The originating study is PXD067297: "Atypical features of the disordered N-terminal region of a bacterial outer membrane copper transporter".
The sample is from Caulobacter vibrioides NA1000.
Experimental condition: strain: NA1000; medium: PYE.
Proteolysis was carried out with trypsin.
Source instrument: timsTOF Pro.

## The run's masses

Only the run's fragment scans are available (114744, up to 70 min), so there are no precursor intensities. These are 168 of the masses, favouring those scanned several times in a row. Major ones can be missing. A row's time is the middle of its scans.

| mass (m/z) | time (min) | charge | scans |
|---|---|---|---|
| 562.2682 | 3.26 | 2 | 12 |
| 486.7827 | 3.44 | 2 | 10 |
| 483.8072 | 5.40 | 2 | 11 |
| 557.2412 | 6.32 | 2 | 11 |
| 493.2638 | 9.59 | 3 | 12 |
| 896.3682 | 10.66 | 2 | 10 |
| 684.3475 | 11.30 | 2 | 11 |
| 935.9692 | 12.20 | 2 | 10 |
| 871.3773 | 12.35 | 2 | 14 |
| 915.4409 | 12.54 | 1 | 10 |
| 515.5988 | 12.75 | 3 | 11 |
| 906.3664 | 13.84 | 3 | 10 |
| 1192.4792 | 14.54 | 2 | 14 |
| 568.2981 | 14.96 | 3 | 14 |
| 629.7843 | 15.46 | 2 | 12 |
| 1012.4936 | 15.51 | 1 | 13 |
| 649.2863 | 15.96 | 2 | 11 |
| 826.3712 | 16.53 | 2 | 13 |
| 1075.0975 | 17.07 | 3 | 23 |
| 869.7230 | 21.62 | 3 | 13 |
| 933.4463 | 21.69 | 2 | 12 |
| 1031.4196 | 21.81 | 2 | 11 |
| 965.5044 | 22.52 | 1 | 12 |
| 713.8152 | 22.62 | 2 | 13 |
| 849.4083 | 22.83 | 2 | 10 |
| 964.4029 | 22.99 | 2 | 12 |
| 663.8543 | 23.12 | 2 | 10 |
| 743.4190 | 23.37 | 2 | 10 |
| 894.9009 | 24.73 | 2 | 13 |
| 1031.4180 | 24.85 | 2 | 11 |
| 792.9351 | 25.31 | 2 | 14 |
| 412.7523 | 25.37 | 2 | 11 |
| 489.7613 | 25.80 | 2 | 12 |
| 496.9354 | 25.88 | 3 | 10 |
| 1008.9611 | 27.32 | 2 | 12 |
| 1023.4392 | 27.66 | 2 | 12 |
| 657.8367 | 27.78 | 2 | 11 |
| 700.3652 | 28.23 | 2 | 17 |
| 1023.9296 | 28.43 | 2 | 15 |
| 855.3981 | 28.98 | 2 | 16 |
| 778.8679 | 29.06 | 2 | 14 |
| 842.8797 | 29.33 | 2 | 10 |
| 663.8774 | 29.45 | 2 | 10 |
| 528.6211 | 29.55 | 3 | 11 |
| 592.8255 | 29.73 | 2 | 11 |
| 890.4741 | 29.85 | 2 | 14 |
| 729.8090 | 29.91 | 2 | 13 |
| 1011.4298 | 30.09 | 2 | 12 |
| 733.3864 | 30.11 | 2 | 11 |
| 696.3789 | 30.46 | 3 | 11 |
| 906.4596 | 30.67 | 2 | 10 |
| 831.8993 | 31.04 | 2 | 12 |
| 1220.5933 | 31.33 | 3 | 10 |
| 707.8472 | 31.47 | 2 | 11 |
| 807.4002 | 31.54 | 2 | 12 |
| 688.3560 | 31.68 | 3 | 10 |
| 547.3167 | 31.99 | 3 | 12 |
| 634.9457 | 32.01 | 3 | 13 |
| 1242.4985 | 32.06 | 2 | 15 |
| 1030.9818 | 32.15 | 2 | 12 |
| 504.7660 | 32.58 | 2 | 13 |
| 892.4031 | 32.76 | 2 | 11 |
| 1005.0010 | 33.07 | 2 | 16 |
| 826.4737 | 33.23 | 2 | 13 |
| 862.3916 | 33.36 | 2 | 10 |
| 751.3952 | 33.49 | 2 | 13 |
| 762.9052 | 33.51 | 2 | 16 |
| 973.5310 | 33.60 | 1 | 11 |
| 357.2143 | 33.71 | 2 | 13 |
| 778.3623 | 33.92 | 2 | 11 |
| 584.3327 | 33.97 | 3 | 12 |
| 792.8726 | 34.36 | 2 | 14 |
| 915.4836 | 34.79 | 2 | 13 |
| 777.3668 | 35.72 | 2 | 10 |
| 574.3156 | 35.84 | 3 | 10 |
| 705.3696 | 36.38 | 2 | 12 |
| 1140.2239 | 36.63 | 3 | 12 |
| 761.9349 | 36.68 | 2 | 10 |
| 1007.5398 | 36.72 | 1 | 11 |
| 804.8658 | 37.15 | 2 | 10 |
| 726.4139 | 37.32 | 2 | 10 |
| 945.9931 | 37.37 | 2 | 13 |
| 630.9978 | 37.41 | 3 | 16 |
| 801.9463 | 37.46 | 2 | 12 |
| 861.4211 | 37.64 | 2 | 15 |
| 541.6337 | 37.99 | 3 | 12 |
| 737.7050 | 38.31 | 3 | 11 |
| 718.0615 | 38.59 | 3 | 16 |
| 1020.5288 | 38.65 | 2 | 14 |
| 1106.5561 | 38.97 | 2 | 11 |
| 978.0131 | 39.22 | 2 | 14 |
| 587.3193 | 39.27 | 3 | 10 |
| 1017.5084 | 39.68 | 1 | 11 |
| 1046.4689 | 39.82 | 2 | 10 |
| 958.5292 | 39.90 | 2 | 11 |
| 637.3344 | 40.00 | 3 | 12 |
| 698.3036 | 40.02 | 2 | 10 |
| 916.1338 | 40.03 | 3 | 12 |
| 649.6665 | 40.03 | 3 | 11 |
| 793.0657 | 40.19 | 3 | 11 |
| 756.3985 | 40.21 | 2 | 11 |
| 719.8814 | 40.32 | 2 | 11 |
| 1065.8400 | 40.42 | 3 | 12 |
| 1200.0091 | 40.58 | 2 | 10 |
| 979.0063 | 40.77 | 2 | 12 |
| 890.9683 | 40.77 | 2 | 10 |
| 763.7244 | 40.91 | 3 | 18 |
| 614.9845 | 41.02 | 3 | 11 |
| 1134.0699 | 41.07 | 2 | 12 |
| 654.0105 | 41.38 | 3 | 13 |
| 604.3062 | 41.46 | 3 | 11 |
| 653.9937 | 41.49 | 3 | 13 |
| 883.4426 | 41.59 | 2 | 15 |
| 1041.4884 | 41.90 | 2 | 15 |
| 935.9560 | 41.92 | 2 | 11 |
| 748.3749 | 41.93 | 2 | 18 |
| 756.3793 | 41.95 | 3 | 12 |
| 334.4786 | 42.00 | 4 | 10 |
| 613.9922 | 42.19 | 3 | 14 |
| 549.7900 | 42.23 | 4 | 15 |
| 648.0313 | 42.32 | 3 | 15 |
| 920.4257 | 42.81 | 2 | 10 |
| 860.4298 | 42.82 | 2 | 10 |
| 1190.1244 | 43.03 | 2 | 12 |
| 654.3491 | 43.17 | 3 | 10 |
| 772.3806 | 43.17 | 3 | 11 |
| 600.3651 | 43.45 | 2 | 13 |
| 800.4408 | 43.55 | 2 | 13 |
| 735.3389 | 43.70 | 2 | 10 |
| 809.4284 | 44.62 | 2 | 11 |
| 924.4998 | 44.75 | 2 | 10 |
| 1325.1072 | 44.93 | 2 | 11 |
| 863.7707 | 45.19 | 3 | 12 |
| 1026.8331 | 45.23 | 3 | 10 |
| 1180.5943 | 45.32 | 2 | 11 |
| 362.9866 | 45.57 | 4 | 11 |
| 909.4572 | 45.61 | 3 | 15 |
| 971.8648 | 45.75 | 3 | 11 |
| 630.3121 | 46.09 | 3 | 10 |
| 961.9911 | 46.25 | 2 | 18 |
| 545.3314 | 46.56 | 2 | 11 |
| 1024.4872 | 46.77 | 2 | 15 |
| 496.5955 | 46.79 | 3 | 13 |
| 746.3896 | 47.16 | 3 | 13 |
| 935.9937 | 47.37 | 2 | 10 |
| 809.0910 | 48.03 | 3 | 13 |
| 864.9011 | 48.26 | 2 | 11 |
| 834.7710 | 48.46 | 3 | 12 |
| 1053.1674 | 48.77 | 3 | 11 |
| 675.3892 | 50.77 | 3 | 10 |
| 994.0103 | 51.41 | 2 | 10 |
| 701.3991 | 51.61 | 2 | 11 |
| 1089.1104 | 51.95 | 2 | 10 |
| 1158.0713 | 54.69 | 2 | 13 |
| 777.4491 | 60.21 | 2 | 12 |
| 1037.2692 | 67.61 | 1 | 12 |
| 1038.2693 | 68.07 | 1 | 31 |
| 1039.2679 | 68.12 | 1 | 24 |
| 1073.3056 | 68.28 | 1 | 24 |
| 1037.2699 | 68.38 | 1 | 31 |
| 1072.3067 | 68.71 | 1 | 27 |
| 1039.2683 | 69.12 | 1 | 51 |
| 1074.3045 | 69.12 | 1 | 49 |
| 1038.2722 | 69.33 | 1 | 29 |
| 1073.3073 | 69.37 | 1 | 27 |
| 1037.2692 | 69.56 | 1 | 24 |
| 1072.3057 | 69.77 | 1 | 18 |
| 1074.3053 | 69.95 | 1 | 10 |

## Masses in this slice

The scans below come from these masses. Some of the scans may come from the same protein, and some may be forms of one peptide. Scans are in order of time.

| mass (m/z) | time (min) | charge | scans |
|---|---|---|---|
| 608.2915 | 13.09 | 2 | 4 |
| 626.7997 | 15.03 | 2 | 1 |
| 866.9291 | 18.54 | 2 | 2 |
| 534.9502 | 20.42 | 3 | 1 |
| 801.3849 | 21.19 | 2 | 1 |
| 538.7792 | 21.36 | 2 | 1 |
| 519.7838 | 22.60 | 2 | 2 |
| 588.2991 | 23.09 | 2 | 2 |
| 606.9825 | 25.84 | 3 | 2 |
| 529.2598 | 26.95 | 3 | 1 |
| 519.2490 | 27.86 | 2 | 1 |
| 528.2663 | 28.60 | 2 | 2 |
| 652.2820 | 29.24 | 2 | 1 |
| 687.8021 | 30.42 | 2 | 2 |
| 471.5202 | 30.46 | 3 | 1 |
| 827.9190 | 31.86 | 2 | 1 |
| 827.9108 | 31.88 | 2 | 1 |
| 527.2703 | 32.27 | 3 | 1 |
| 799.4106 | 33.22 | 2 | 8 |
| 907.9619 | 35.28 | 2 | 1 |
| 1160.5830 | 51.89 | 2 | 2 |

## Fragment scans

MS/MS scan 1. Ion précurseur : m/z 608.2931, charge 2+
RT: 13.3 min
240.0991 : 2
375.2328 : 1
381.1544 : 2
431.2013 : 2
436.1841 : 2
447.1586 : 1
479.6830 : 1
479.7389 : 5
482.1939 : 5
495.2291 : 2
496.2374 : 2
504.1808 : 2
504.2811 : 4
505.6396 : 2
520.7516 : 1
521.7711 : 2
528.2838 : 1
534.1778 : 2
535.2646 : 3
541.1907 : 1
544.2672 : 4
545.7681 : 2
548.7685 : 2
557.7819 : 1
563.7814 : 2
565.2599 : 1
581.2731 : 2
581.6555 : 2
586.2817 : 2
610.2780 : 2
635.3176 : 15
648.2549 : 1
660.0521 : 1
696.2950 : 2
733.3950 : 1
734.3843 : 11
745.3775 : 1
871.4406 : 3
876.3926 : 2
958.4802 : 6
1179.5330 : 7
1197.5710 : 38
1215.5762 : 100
Ranking: {"EQSHVMETVR": "98%"}
Fragment assignments: {"375.2328": "y3", "504.2811": "y4", "635.3176": "y5", "734.3843": "y6", "871.4406": "y7", "958.4802": "y8", "479.7389": "y8(2+)", "482.1939": "b4", "581.2731": "b5", "535.2646": "y9-NH3(2+)", "240.0991": "b2-H2O", "1215.5762": "parent"}

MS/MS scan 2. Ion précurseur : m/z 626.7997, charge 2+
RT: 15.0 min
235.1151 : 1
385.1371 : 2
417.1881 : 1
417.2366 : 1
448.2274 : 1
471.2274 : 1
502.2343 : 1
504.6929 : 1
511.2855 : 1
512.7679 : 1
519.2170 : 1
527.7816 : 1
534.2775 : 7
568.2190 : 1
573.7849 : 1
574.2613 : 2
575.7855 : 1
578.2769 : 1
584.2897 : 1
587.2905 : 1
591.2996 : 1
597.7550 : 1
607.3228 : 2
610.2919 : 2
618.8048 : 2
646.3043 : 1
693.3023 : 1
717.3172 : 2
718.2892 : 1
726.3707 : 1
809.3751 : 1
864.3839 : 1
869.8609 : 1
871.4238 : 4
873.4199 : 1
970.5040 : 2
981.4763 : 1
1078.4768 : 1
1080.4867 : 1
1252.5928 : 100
Ranking: {"SRAESDAFVDR": "80%", "none of these": "20%"}
Fragment assignments: {"607.3228": "y5", "809.3751": "y7", "717.3172": "b7", "864.3839": "b8", "1078.4768": "b10", "1252.5928": "parent"}

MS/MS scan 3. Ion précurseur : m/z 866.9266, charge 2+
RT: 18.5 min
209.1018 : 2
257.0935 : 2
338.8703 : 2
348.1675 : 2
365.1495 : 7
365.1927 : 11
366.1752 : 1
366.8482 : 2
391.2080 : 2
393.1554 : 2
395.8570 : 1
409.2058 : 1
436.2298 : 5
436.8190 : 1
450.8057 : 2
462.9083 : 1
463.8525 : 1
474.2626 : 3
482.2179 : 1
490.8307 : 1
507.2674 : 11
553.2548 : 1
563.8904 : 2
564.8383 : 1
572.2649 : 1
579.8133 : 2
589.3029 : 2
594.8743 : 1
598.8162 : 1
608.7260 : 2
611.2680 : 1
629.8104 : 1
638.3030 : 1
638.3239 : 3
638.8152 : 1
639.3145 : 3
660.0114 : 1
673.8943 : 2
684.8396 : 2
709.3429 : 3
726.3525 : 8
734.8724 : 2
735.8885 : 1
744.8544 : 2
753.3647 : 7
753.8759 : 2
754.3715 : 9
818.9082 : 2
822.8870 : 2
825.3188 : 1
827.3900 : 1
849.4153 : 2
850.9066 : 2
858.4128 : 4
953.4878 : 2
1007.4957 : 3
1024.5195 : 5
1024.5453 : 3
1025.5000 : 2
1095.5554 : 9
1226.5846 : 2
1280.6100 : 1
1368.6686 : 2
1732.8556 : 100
Ranking: {"VQHAAMAAQVHDDIAR": "99%"}
Fragment assignments: {"474.2626": "y4", "589.3029": "y5", "726.3525": "y6", "953.4878": "y8", "1024.5195": "y9", "1095.5554": "y10", "1226.5846": "y11", "1368.6686": "y13", "684.8396": "y13(2+)", "753.3647": "y14(2+)", "365.1927": "b3", "436.2298": "b4", "507.2674": "b5", "638.3030": "b6", "709.3429": "b7", "1007.4957": "b10", "572.2649": "y5-NH3", "1280.6100": "y12-NH3", "744.8544": "y14-NH3(2+)", "348.1675": "b3-NH3", "858.4128": "parent-NH3(2+)", "1732.8556": "parent"}

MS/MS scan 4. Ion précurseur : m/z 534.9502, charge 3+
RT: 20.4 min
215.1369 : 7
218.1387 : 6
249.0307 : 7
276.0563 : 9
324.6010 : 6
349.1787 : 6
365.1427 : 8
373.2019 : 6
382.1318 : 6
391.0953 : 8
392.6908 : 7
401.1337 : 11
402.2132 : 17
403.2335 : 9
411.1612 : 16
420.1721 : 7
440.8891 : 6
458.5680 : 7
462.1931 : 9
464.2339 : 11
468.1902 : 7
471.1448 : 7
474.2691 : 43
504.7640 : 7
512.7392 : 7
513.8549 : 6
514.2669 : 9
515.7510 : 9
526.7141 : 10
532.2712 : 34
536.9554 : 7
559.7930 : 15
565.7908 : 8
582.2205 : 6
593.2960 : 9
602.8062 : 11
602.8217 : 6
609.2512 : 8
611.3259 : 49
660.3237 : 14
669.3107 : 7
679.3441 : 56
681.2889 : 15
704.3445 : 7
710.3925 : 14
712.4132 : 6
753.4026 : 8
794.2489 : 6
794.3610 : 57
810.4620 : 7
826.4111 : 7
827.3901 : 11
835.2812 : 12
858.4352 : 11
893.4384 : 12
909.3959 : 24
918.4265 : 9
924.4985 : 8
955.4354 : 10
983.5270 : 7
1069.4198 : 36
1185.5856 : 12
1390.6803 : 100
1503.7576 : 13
Ranking: {"VIADSHGNVVHLGER": "99%"}
Fragment assignments: {"474.2691": "y4", "611.3259": "y5", "710.3925": "y6", "602.8062": "y11(2+)", "660.3237": "y12(2+)", "1390.6803": "y13", "464.2339": "y13(3+)", "1503.7576": "y14", "893.4384": "b9", "411.1612": "int ADSH"}

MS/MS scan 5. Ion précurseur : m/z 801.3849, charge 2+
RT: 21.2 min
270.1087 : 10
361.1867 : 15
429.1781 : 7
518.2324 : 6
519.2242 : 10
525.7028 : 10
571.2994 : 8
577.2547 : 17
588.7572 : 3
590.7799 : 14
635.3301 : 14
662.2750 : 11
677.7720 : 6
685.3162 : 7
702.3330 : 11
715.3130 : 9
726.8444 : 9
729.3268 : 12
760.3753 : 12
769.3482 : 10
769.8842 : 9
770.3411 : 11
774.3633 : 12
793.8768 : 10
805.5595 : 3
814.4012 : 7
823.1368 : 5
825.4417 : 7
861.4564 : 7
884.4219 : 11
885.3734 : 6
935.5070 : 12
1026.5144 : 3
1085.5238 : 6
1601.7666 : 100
Ranking: {"EM(+15.99)GIATVAVHSEADR": "90%"}
Fragment assignments: {"361.1867": "y3", "577.2547": "y5", "884.4219": "y8", "518.2324": "b5", "270.1087": "b3-CH4SO", "429.1781": "b4-H2O", "1601.7666": "parent"}

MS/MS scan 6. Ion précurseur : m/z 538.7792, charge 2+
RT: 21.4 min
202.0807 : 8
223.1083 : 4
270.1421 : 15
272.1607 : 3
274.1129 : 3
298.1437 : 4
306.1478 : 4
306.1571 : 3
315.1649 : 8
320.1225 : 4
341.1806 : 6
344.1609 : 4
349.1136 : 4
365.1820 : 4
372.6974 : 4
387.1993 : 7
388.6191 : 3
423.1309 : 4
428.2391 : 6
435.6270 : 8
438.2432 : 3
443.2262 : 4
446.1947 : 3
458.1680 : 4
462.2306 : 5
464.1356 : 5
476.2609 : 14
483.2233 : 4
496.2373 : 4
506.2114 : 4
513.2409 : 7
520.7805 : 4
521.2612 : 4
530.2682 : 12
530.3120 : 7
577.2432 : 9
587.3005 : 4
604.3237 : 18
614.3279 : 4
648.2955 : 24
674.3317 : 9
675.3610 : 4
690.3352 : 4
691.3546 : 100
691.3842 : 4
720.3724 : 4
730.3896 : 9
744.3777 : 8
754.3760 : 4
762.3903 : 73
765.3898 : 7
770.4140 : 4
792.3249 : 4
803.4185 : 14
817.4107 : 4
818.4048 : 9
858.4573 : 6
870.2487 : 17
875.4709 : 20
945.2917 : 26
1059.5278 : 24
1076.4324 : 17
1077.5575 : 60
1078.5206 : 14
Ranking: {"SNLASQAVMR": "99%"}
Fragment assignments: {"306.1571": "y2", "476.2609": "y4", "604.3237": "y5", "691.3546": "y6", "762.3903": "y7", "875.4709": "y8", "438.2432": "y8(2+)", "202.0807": "b2", "315.1649": "b3", "587.3005": "y5-NH3", "674.3317": "y6-NH3", "744.3777": "y7-H2O", "372.6974": "y7-H2O(2+)", "858.4573": "y8-NH3", "298.1437": "b3-NH3", "754.3760": "b8-NH3", "530.2682": "parent-NH3(2+)", "272.1607": "int LAS"}

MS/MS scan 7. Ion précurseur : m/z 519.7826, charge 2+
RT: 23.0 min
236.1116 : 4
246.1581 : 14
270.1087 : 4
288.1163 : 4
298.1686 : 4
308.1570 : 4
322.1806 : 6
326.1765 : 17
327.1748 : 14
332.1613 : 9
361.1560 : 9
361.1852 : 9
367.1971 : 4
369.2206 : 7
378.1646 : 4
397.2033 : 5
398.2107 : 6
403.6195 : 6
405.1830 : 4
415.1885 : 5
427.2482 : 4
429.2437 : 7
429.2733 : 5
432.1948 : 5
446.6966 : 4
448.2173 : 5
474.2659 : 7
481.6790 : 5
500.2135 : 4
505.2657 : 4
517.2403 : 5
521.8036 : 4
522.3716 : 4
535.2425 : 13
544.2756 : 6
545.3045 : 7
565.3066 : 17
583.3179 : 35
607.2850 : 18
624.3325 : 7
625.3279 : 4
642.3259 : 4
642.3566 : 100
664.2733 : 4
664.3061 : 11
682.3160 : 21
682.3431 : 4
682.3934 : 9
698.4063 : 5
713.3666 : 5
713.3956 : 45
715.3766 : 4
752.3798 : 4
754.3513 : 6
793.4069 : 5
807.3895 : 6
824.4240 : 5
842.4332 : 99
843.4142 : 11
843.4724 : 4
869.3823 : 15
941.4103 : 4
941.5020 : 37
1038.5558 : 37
Ranking: {"PVEAPAIDAR": "99%"}
Fragment assignments: {"246.1581": "y2", "361.1852": "y3", "474.2659": "y4", "545.3045": "y5", "642.3566": "y6", "713.3956": "y7", "842.4332": "y8", "941.5020": "y9", "326.1765": "b3", "397.2033": "b4", "565.3066": "b6", "793.4069": "b8", "625.3279": "y6-NH3", "824.4240": "y8-H2O", "308.1570": "b3-H2O", "1038.5558": "parent"}

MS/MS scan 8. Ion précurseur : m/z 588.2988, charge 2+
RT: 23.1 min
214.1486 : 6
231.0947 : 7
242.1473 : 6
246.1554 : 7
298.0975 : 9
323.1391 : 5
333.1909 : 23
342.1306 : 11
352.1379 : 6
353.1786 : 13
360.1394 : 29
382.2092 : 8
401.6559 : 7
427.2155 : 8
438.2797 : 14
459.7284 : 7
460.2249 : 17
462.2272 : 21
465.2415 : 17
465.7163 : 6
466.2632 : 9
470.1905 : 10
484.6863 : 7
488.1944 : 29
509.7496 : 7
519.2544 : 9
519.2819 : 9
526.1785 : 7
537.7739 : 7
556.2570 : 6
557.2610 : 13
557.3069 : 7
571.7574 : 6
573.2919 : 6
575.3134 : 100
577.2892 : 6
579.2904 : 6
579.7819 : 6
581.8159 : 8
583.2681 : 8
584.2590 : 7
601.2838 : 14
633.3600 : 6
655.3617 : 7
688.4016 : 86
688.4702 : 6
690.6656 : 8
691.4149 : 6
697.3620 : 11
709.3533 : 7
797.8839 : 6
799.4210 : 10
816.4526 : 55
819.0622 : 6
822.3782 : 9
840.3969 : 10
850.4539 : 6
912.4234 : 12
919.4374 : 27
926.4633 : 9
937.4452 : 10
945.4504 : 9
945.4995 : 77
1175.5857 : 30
Ranking: {"TEEQILESAR": "99%"}
Fragment assignments: {"246.1554": "y2", "333.1909": "y3", "462.2272": "y4", "575.3134": "y5", "688.4016": "y6", "816.4526": "y7", "945.4995": "y8", "537.7739": "y9(2+)", "231.0947": "b2", "360.1394": "b3", "488.1944": "b4", "601.2838": "b5", "557.3069": "y5-H2O", "799.4210": "y7-NH3", "342.1306": "b3-H2O", "470.1905": "b4-H2O", "583.2681": "b5-H2O", "584.2590": "b5-NH3", "912.4234": "b8-H2O", "579.2904": "parent-H2O(2+)", "579.7819": "parent-NH3(2+)", "1175.5857": "parent", "242.1473": "int QI"}

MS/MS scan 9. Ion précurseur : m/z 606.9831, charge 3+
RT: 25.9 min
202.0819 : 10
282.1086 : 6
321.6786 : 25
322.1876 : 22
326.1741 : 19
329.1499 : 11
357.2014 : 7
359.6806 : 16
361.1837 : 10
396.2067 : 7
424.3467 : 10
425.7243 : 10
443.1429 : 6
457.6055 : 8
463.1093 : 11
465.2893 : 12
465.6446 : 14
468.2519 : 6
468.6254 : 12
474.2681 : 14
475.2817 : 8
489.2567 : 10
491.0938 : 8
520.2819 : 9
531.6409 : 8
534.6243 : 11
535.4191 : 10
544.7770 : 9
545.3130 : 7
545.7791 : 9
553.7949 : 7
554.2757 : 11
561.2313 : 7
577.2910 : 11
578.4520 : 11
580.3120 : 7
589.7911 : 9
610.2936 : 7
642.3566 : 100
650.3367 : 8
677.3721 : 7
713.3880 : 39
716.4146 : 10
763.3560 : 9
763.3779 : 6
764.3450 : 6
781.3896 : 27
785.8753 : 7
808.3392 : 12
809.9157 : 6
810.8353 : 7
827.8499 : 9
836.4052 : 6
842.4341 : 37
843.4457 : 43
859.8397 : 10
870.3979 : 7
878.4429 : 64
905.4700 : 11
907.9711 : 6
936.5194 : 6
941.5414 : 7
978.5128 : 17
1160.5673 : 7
Compared with scan 7, the neutral mass is about 780.38 Da heavier. Shared peaks include scan 7's y3, y4, y5, y6, y7 and y8.
Ranking: {"SNPKAPADPVEAPAIDAR": "99%"}
Fragment assignments: {"361.1837": "y3", "474.2681": "y4", "545.3130": "y5", "642.3566": "y6", "321.6786": "y6(2+)", "713.3880": "y7", "357.2014": "y7(2+)", "842.4341": "y8", "577.2910": "y11(2+)", "202.0819": "b2", "781.3896": "b8", "878.4429": "b9", "489.2567": "b10(2+)", "282.1086": "b3-NH3", "763.3779": "b8-H2O", "764.3450": "b8-NH3", "544.7770": "b11-H2O(2+)", "1160.5673": "b12-NH3", "326.1741": "int PVE", "580.3120": "int PKAPAD"}

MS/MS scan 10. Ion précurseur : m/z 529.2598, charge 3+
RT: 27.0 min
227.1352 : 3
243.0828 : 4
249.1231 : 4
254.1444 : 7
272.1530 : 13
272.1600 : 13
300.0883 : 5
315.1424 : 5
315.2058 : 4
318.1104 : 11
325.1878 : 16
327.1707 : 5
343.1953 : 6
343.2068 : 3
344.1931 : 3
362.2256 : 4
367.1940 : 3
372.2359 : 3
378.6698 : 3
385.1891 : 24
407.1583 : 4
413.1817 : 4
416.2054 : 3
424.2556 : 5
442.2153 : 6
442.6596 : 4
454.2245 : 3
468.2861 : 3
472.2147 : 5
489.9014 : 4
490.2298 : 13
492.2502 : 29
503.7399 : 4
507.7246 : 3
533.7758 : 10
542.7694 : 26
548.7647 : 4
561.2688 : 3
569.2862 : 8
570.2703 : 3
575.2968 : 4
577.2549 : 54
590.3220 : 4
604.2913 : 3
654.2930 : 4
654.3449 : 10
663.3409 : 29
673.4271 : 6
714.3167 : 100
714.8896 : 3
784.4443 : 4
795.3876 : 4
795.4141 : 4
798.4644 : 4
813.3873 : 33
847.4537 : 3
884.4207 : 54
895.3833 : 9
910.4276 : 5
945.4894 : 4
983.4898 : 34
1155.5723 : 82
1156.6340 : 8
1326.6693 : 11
Ranking: {"EMGIATVAVHSEADR": "99%"}
Fragment assignments: {"490.2298": "y4", "577.2549": "y5", "714.3167": "y6", "813.3873": "y7", "884.4207": "y8", "983.4898": "y9", "492.2502": "y9(2+)", "542.7694": "y10(2+)", "1155.5723": "y11", "663.3409": "y13(2+)", "318.1104": "b3", "472.2147": "y4-H2O", "795.3876": "y7-H2O", "533.7758": "y10-H2O(2+)", "569.2862": "y11-H2O(2+)", "654.3449": "y13-H2O(2+)", "243.0828": "b2-H2O", "413.1817": "b4-H2O", "604.2913": "b12-H2O(2+)", "272.1600": "int ATV", "343.1953": "int GIAT"}

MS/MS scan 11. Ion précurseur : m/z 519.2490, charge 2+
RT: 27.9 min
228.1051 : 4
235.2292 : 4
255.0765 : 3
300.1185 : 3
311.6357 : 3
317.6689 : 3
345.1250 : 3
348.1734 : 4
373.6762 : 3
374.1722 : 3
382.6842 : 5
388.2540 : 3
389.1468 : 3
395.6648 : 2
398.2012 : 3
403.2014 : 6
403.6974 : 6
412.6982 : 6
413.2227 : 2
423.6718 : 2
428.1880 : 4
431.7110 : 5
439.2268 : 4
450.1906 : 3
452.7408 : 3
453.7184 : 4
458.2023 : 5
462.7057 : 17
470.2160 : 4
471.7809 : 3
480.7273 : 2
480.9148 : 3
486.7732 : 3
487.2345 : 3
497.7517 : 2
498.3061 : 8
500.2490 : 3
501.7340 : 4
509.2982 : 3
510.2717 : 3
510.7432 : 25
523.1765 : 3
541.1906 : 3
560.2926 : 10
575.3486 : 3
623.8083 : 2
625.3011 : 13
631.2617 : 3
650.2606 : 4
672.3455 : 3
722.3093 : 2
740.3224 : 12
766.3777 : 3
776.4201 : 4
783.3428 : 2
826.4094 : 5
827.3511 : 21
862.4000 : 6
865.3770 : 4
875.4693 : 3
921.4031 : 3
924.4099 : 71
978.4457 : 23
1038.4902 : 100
Ranking: {"LPSDWYEK": "99%"}
Fragment assignments: {"439.2268": "y3", "625.3011": "y4", "740.3224": "y5", "827.3511": "y6", "924.4099": "y7", "462.7057": "y7(2+)", "722.3093": "y5-H2O", "510.7432": "parent-NH3(2+)", "300.1185": "int PSD", "389.1468": "int SDW"}

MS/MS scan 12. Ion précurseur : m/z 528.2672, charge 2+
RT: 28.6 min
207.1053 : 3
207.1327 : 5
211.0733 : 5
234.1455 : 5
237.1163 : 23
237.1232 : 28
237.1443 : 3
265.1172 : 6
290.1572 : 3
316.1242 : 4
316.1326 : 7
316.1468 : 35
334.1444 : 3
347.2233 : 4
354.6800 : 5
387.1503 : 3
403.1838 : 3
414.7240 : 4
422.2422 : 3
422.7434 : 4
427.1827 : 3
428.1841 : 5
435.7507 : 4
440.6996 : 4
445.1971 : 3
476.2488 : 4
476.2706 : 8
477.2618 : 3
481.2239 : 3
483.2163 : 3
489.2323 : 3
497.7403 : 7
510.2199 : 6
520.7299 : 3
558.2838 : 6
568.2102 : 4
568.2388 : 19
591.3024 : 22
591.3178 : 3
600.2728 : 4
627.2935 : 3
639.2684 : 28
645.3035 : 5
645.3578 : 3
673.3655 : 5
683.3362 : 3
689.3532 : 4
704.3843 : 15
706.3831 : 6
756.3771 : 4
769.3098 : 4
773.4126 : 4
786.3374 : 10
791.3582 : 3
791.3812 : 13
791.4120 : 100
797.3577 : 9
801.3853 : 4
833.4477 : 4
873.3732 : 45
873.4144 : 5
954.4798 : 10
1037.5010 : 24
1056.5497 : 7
Ranking: {"TYSLDELSK": "99%"}
Fragment assignments: {"234.1455": "y2", "347.2233": "y3", "476.2706": "y4", "591.3024": "y5", "704.3843": "y6", "791.4120": "y7", "954.4798": "y8", "265.1172": "b2", "773.4126": "y7-H2O", "334.1444": "b3-H2O", "237.1232": "a2"}

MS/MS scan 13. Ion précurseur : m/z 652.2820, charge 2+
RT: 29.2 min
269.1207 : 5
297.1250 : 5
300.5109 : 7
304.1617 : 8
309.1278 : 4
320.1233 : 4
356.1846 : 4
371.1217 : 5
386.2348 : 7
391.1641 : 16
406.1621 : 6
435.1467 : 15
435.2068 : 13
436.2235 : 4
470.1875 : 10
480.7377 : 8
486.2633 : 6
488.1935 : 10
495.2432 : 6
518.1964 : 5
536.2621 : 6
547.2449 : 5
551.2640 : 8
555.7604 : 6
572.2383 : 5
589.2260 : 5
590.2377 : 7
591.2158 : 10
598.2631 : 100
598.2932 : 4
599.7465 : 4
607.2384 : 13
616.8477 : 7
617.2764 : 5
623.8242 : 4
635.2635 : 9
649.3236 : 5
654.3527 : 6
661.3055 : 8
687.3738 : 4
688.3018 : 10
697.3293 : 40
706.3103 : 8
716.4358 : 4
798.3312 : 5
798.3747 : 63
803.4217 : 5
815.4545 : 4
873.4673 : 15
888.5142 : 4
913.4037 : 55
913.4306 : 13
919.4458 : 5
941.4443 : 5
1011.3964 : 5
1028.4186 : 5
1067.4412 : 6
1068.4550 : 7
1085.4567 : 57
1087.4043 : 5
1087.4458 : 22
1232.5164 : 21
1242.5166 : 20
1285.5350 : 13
Ranking: {"AFGDDTVYMER": "99%"}
Fragment assignments: {"304.1617": "y2", "435.2068": "y3", "598.2631": "y4", "697.3293": "y5", "798.3747": "y6", "913.4037": "y7", "1028.4186": "y8", "1085.4567": "y9", "1232.5164": "y10", "391.1641": "b4", "607.2384": "b6", "706.3103": "b7", "1011.3964": "y8-NH3", "1067.4412": "y9-H2O", "589.2260": "b6-H2O", "688.3018": "b7-H2O", "320.1233": "int FGD", "435.1467": "int FGDD"}

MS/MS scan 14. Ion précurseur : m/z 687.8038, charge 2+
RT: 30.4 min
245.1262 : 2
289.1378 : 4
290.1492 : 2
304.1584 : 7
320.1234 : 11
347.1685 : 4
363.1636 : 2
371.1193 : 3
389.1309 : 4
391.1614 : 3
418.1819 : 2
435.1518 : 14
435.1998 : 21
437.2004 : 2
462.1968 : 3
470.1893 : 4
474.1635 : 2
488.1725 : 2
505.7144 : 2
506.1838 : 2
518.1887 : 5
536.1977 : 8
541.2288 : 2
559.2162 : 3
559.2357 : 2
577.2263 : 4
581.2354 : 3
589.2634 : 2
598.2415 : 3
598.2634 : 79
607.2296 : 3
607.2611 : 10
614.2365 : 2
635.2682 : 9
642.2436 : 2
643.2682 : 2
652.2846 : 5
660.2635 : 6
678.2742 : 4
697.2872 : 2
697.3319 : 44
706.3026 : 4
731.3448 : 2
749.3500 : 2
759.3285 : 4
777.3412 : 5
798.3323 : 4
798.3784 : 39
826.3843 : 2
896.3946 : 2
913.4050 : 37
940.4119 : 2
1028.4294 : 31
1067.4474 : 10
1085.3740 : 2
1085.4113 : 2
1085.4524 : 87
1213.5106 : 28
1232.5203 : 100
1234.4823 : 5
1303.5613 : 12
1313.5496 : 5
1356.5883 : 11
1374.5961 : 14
Relative to scan 13, the neutral mass is about 71.04 Da heavier. Recurring here: scan 13's y3, y4, y5, y6, y7, y8, y9 and y10. Moved by the same mass: that scan's b4 to 462.1968 (b5 here), b6 to 678.2742 (b7 here), b7 to 777.3412 (b8 here).
Ranking: {"AAFGDDTVYMER": "99%"}
Fragment assignments: {"304.1584": "y2", "435.1998": "y3", "598.2634": "y4", "697.3319": "y5", "798.3784": "y6", "913.4050": "y7", "1028.4294": "y8", "1085.4524": "y9", "1232.5203": "y10", "1303.5613": "y11", "652.2846": "y11(2+)", "290.1492": "b3", "347.1685": "b4", "462.1968": "b5", "577.2263": "b6", "678.2742": "b7", "777.3412": "b8", "940.4119": "b9", "581.2354": "y4-NH3", "505.7144": "y8-H2O(2+)", "1067.4474": "y9-H2O", "643.2682": "y11-H2O(2+)", "559.2162": "b6-H2O", "660.2635": "b7-H2O", "759.3285": "b8-H2O", "1374.5961": "parent", "320.1234": "int FGD", "389.1309": "int GDDT", "391.1614": "int AFGD", "435.1518": "int FGDD"}

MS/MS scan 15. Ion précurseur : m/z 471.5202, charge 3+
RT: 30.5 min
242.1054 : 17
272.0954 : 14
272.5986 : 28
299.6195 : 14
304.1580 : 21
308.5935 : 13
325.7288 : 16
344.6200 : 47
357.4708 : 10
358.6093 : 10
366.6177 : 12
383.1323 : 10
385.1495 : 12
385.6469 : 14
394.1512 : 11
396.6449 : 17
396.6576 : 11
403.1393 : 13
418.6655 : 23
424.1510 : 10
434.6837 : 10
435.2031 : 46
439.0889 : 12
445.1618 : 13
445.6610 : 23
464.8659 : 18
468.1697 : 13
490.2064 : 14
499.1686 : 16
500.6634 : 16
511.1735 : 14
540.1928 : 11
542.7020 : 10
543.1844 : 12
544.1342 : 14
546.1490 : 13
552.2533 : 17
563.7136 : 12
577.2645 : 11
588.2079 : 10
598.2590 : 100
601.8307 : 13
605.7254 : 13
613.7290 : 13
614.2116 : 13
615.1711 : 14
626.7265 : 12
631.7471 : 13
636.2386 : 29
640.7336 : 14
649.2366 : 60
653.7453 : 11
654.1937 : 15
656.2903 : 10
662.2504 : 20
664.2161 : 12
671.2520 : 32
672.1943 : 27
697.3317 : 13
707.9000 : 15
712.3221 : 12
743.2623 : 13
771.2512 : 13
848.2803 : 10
Relative to scan 14, the neutral mass is about 37.95 Da heavier. Recurring here: that scan's y2, y3, y4 and y5. Shifted by that mass, divided by the ion's charge: that scan's b6 to 615.1711, y11(2+) to 671.2520.
Ranking: {"AAFGDDTVYMER, carrying a calcium ion in place of two protons (+37.947 Da) at an undetermined site": "90%"}
Fragment assignments: {"304.1580": "y2", "435.2031": "y3", "598.2590": "y4", "697.3317": "y5", "671.2520": "y11(2+)", "615.1711": "b6", "626.7265": "y10-H2O(2+)", "662.2504": "y11-H2O(2+)", "424.1510": "int YME"}

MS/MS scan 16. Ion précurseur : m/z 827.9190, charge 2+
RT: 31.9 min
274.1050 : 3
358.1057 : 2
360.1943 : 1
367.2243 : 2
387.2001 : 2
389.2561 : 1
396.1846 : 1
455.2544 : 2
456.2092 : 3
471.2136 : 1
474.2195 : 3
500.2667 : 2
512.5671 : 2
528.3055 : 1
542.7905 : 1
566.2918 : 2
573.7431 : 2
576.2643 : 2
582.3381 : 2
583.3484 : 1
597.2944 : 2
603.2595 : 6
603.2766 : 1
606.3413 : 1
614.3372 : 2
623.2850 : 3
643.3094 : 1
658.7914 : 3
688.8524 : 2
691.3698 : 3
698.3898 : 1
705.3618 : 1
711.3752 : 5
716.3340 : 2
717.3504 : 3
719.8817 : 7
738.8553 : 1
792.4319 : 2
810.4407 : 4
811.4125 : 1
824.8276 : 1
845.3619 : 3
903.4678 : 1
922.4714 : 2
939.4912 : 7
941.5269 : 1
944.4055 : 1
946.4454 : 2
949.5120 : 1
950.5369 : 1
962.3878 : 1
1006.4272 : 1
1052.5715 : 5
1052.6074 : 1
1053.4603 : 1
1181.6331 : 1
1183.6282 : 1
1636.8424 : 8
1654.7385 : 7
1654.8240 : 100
Ranking: {"DTGLSEIEVEH(+57.02)AGLK": "65%", "DTGLSEIEVEHAGLK(+57.02)": "5%", "none of these": "30%"}
Fragment assignments (top candidate): {"582.3381": "y5", "711.3752": "y6", "810.4407": "y7", "939.4912": "y8", "1052.5715": "y9", "1181.6331": "y10", "691.3698": "y12(2+)", "719.8817": "y13(2+)", "274.1050": "b3", "474.2195": "b5", "603.2595": "b6", "716.3340": "b7", "792.4319": "y7-H2O", "922.4714": "y8-NH3", "456.2092": "b5-H2O", "1654.8240": "parent"}

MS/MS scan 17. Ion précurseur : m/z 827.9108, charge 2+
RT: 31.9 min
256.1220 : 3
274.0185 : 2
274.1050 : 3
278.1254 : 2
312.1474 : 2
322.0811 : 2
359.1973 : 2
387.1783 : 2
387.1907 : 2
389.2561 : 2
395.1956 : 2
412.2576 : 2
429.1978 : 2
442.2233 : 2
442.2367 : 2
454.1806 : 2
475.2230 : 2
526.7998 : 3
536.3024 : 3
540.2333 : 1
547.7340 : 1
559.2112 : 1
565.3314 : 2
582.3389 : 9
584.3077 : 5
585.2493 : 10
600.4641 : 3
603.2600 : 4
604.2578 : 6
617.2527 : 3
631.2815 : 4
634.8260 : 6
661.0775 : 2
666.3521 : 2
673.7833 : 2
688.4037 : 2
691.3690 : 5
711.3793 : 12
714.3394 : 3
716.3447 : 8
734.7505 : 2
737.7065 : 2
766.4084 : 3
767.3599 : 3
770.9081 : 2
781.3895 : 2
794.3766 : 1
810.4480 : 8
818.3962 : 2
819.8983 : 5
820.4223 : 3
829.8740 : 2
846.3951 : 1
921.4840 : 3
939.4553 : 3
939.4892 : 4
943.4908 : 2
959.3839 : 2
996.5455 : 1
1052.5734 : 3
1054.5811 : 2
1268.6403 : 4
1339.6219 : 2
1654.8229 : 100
Ranking: {"DTGLSEIEVEH(+57.02)AGLK": "35%", "none of these": "65%"}
Fragment assignments: {"582.3389": "y5", "711.3793": "y6", "810.4480": "y7", "939.4892": "y8", "1052.5734": "y9", "1268.6403": "y11", "634.8260": "y11(2+)", "691.3690": "y12(2+)", "274.1050": "b3", "387.1907": "b4", "603.2600": "b6", "716.3447": "b7", "921.4840": "y8-H2O", "585.2493": "b6-H2O", "1654.8229": "parent"}

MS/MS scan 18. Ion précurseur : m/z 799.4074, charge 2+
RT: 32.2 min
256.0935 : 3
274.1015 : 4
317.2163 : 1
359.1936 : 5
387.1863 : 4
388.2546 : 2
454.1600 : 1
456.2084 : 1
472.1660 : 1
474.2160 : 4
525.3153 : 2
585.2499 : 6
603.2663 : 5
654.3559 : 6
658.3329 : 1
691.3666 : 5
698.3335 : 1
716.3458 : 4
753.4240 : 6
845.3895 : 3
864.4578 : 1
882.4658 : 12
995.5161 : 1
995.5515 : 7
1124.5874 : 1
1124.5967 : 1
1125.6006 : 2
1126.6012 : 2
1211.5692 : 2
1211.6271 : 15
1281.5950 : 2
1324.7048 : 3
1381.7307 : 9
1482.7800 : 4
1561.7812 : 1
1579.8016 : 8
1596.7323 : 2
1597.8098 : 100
Ranking: {"DTGLSEIEVEHAGLK": "99%"}
Fragment assignments: {"317.2163": "y3", "388.2546": "y4", "525.3153": "y5", "654.3559": "y6", "753.4240": "y7", "882.4658": "y8", "995.5515": "y9", "1124.5967": "y10", "1211.6271": "y11", "1324.7048": "y12", "1381.7307": "y13", "691.3666": "y13(2+)", "1482.7800": "y14", "274.1015": "b3", "387.1863": "b4", "474.2160": "b5", "603.2663": "b6", "716.3458": "b7", "845.3895": "b8", "1281.5950": "b12", "864.4578": "y8-H2O", "256.0935": "b3-H2O", "456.2084": "b5-H2O", "585.2499": "b6-H2O", "698.3335": "b7-H2O", "359.1936": "a4", "1597.8098": "parent", "1125.6006": "y10 M+1", "1126.6012": "y10 M+2"}

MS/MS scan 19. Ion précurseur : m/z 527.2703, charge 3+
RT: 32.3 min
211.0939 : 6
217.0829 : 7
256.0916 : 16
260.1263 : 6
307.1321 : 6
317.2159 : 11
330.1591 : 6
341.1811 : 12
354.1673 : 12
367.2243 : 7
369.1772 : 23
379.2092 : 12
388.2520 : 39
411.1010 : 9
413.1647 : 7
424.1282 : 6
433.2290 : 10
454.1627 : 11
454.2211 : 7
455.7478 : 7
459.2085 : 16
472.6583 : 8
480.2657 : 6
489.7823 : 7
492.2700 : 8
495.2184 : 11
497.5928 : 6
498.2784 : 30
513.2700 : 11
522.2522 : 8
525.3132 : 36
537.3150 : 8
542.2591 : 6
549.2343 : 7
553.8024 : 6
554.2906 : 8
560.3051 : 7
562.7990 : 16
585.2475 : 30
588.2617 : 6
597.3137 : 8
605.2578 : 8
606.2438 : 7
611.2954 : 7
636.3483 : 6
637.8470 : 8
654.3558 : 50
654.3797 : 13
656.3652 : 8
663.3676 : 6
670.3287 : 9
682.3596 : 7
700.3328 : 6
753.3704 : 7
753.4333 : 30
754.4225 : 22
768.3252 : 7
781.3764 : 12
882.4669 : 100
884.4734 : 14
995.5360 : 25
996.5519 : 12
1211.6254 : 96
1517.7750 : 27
Compared with scan 18, the neutral mass is about 18.01 Da lighter. Shared peaks include that scan's y3, y4, y5, y6, y7, y8 and y9. Moved by the same mass, divided by the ion's charge: that scan's b6 to 585.2475, y13(2+) to 682.3596.
Ranking: {"DTGLS(-18.01)EIEVEHAGLK": "60%", "DTGLSE(-18.01)IEVEHAGLK": "10%", "DT(-18.01)GLSEIEVEHAGLK": "5%", "none of these": "25%"}
Fragment assignments (top candidate): {"317.2159": "y3", "388.2520": "y4", "525.3132": "y5", "654.3558": "y6", "753.4333": "y7", "882.4669": "y8", "995.5360": "y9", "498.2784": "y9(2+)", "562.7990": "y10(2+)", "597.3137": "y11(2+)", "682.3596": "y13(2+)", "217.0829": "b2", "585.2475": "b6", "636.3483": "y6-H2O", "433.2290": "y8-NH3(2+)", "553.8024": "y10-H2O(2+)", "554.2906": "y10-NH3(2+)", "256.0916": "b3-H2O", "369.1772": "b4-H2O", "341.1811": "int TGLS(-18.01)", "379.2092": "int HAGL", "495.2184": "int EVEH"}

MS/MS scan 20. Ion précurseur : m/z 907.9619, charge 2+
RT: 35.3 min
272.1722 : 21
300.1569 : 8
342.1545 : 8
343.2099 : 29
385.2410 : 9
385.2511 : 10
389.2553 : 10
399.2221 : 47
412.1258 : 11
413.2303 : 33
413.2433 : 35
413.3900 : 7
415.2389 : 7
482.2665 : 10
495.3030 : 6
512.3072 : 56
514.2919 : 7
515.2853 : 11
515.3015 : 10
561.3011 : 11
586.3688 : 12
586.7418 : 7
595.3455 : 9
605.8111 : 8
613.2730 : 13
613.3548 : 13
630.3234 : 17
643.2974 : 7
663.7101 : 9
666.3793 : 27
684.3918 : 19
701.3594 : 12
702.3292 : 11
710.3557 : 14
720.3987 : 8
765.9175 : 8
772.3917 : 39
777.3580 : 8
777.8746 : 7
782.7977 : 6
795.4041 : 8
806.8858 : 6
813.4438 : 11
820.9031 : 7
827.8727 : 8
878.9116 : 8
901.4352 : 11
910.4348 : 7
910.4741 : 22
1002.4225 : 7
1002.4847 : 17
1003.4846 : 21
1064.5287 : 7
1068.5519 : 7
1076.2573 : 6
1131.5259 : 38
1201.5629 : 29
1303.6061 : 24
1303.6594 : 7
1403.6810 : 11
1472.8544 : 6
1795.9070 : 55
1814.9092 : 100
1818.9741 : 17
Ranking: {"LADIVTAETEAADTAAPR": "99%"}
Fragment assignments: {"272.1722": "y2", "343.2099": "y3", "515.3015": "y5", "630.3234": "y6", "701.3594": "y7", "772.3917": "y8", "901.4352": "y9", "1002.4847": "y10", "1131.5259": "y11", "1303.6061": "y13", "300.1569": "b3", "413.2433": "b4", "512.3072": "b5", "613.3548": "b6", "684.3918": "b7", "813.4438": "b8", "643.2974": "y13-H2O(2+)", "806.8858": "y16-H2O(2+)", "595.3455": "b6-H2O", "666.3793": "b7-H2O", "1814.9092": "parent", "399.2221": "int ADIV"}

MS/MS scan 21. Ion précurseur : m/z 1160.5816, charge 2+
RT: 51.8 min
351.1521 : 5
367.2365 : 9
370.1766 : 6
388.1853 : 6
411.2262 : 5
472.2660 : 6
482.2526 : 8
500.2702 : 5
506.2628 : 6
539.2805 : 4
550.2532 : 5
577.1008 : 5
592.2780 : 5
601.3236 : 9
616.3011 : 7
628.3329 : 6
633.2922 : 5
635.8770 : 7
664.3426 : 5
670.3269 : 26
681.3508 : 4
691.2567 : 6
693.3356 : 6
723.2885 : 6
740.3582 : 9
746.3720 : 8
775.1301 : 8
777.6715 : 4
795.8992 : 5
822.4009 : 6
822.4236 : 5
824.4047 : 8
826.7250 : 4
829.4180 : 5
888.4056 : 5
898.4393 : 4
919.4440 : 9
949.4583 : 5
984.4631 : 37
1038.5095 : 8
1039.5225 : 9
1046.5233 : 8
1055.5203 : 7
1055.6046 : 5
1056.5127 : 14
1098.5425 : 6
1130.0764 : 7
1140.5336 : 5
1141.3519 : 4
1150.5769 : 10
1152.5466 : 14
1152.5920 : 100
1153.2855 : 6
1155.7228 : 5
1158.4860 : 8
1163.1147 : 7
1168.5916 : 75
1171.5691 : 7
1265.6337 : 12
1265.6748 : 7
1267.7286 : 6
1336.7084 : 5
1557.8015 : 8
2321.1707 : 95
Ranking: {"LDSAIYTGYAIPPYYDSLIGK": "90%"}
Fragment assignments: {"1152.5920": "y10", "1265.6748": "y11", "1336.7084": "y12", "829.4180": "y15(2+)", "1046.5233": "y19(2+)", "500.2702": "b5", "984.4631": "b9", "1168.5916": "b11", "1265.6337": "b12", "1038.5095": "y9-NH3", "482.2526": "b5-H2O", "746.3720": "b7-H2O", "1150.5769": "b11-H2O"}

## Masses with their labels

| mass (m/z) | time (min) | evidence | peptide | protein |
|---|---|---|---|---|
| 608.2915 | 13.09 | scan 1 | EQSHVMETVR | cdzA |
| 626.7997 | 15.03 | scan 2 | SRAESDAFVDR (uncertain) | Ribosomal-protein-alanine acetyltransferase (A0A0H3C318), if the peptide is right |
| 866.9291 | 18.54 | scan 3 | VQHAAMAAQVHDDIAR | cdzA |
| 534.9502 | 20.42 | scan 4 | VIADSHGNVVHLGER | Biotin carboxylase (A0A0H3CAS3) |
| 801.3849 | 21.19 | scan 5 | EM(+15.99)GIATVAVHSEADR | Biotin carboxylase (A0A0H3CAS3) |
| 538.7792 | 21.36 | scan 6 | SNLASQAVMR | Ribosomal-protein-alanine acetyltransferase (A0A0H3C318) |
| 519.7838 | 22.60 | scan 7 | PVEAPAIDAR | Biotin carboxyl carrier protein of acetyl-CoA carboxylase (A0A0H3C9I8) |
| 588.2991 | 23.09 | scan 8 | TEEQILESAR | cdzA |
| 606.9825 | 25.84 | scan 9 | SNPKAPADPVEAPAIDAR | Biotin carboxyl carrier protein of acetyl-CoA carboxylase (A0A0H3C9I8) |
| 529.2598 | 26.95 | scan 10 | EMGIATVAVHSEADR | Biotin carboxylase (A0A0H3CAS3) |
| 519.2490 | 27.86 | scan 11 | LPSDWYEK | cdzA |
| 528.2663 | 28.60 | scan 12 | TYSLDELSK | cdzA |
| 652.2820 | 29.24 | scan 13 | AFGDDTVYMER | Biotin carboxylase (A0A0H3CAS3) |
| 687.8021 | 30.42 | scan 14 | AAFGDDTVYMER | Biotin carboxylase (A0A0H3CAS3) |
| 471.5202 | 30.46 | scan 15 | AAFGDDTVYMER and a calcium ion in place of two protons (+37.947 Da), position not fixed by the fragments | Biotin carboxylase (A0A0H3CAS3) |
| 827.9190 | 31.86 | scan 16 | DTGLSEIEVEH(+57.02)AGLK (uncertain) | Biotin carboxyl carrier protein of acetyl-CoA carboxylase (A0A0H3C9I8), if the peptide is right |
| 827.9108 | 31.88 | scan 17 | DTGLSEIEVEH(+57.02)AGLK (only a guess) | Biotin carboxyl carrier protein of acetyl-CoA carboxylase (A0A0H3C9I8), if the peptide is right |
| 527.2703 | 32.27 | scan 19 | DTGLS(-18.01)EIEVEHAGLK (uncertain) | Biotin carboxyl carrier protein of acetyl-CoA carboxylase (A0A0H3C9I8), if the peptide is right |
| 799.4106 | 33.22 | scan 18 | DTGLSEIEVEHAGLK | Biotin carboxyl carrier protein of acetyl-CoA carboxylase (A0A0H3C9I8) |
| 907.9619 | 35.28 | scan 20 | LADIVTAETEAADTAAPR | cdzA |
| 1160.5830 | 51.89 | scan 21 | LDSAIYTGYAIPPYYDSLIGK | Biotin carboxylase (A0A0H3CAS3) |

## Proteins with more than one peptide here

- Scans 1, 3, 8, 11, 12 and 20: 6 peptides of Type I secretion protein CdzA, transmembrane ATPase/peptidase (cdzA, A0A0H3C646). These scans cover residues 135-143, 267-274, 348-367, 474-491 and 605-620 of its 726 residues.
- Scans 4, 5, 10, 13, 14, 15 and 21: 5 peptides of Biotin carboxylase (CCNA_01961, A0A0H3CAS3). These scans cover residues 23-37, 190-201, 213-227 and 366-386 of its 448 residues.
- Scans 7, 9 and 18: 3 peptides of Biotin carboxyl carrier protein of acetyl-CoA carboxylase (CCNA_01960, A0A0H3C9I8). These scans cover residues 2-19 and 30-44 of its 170 residues. Scans 16, 17 and 19 may belong here too.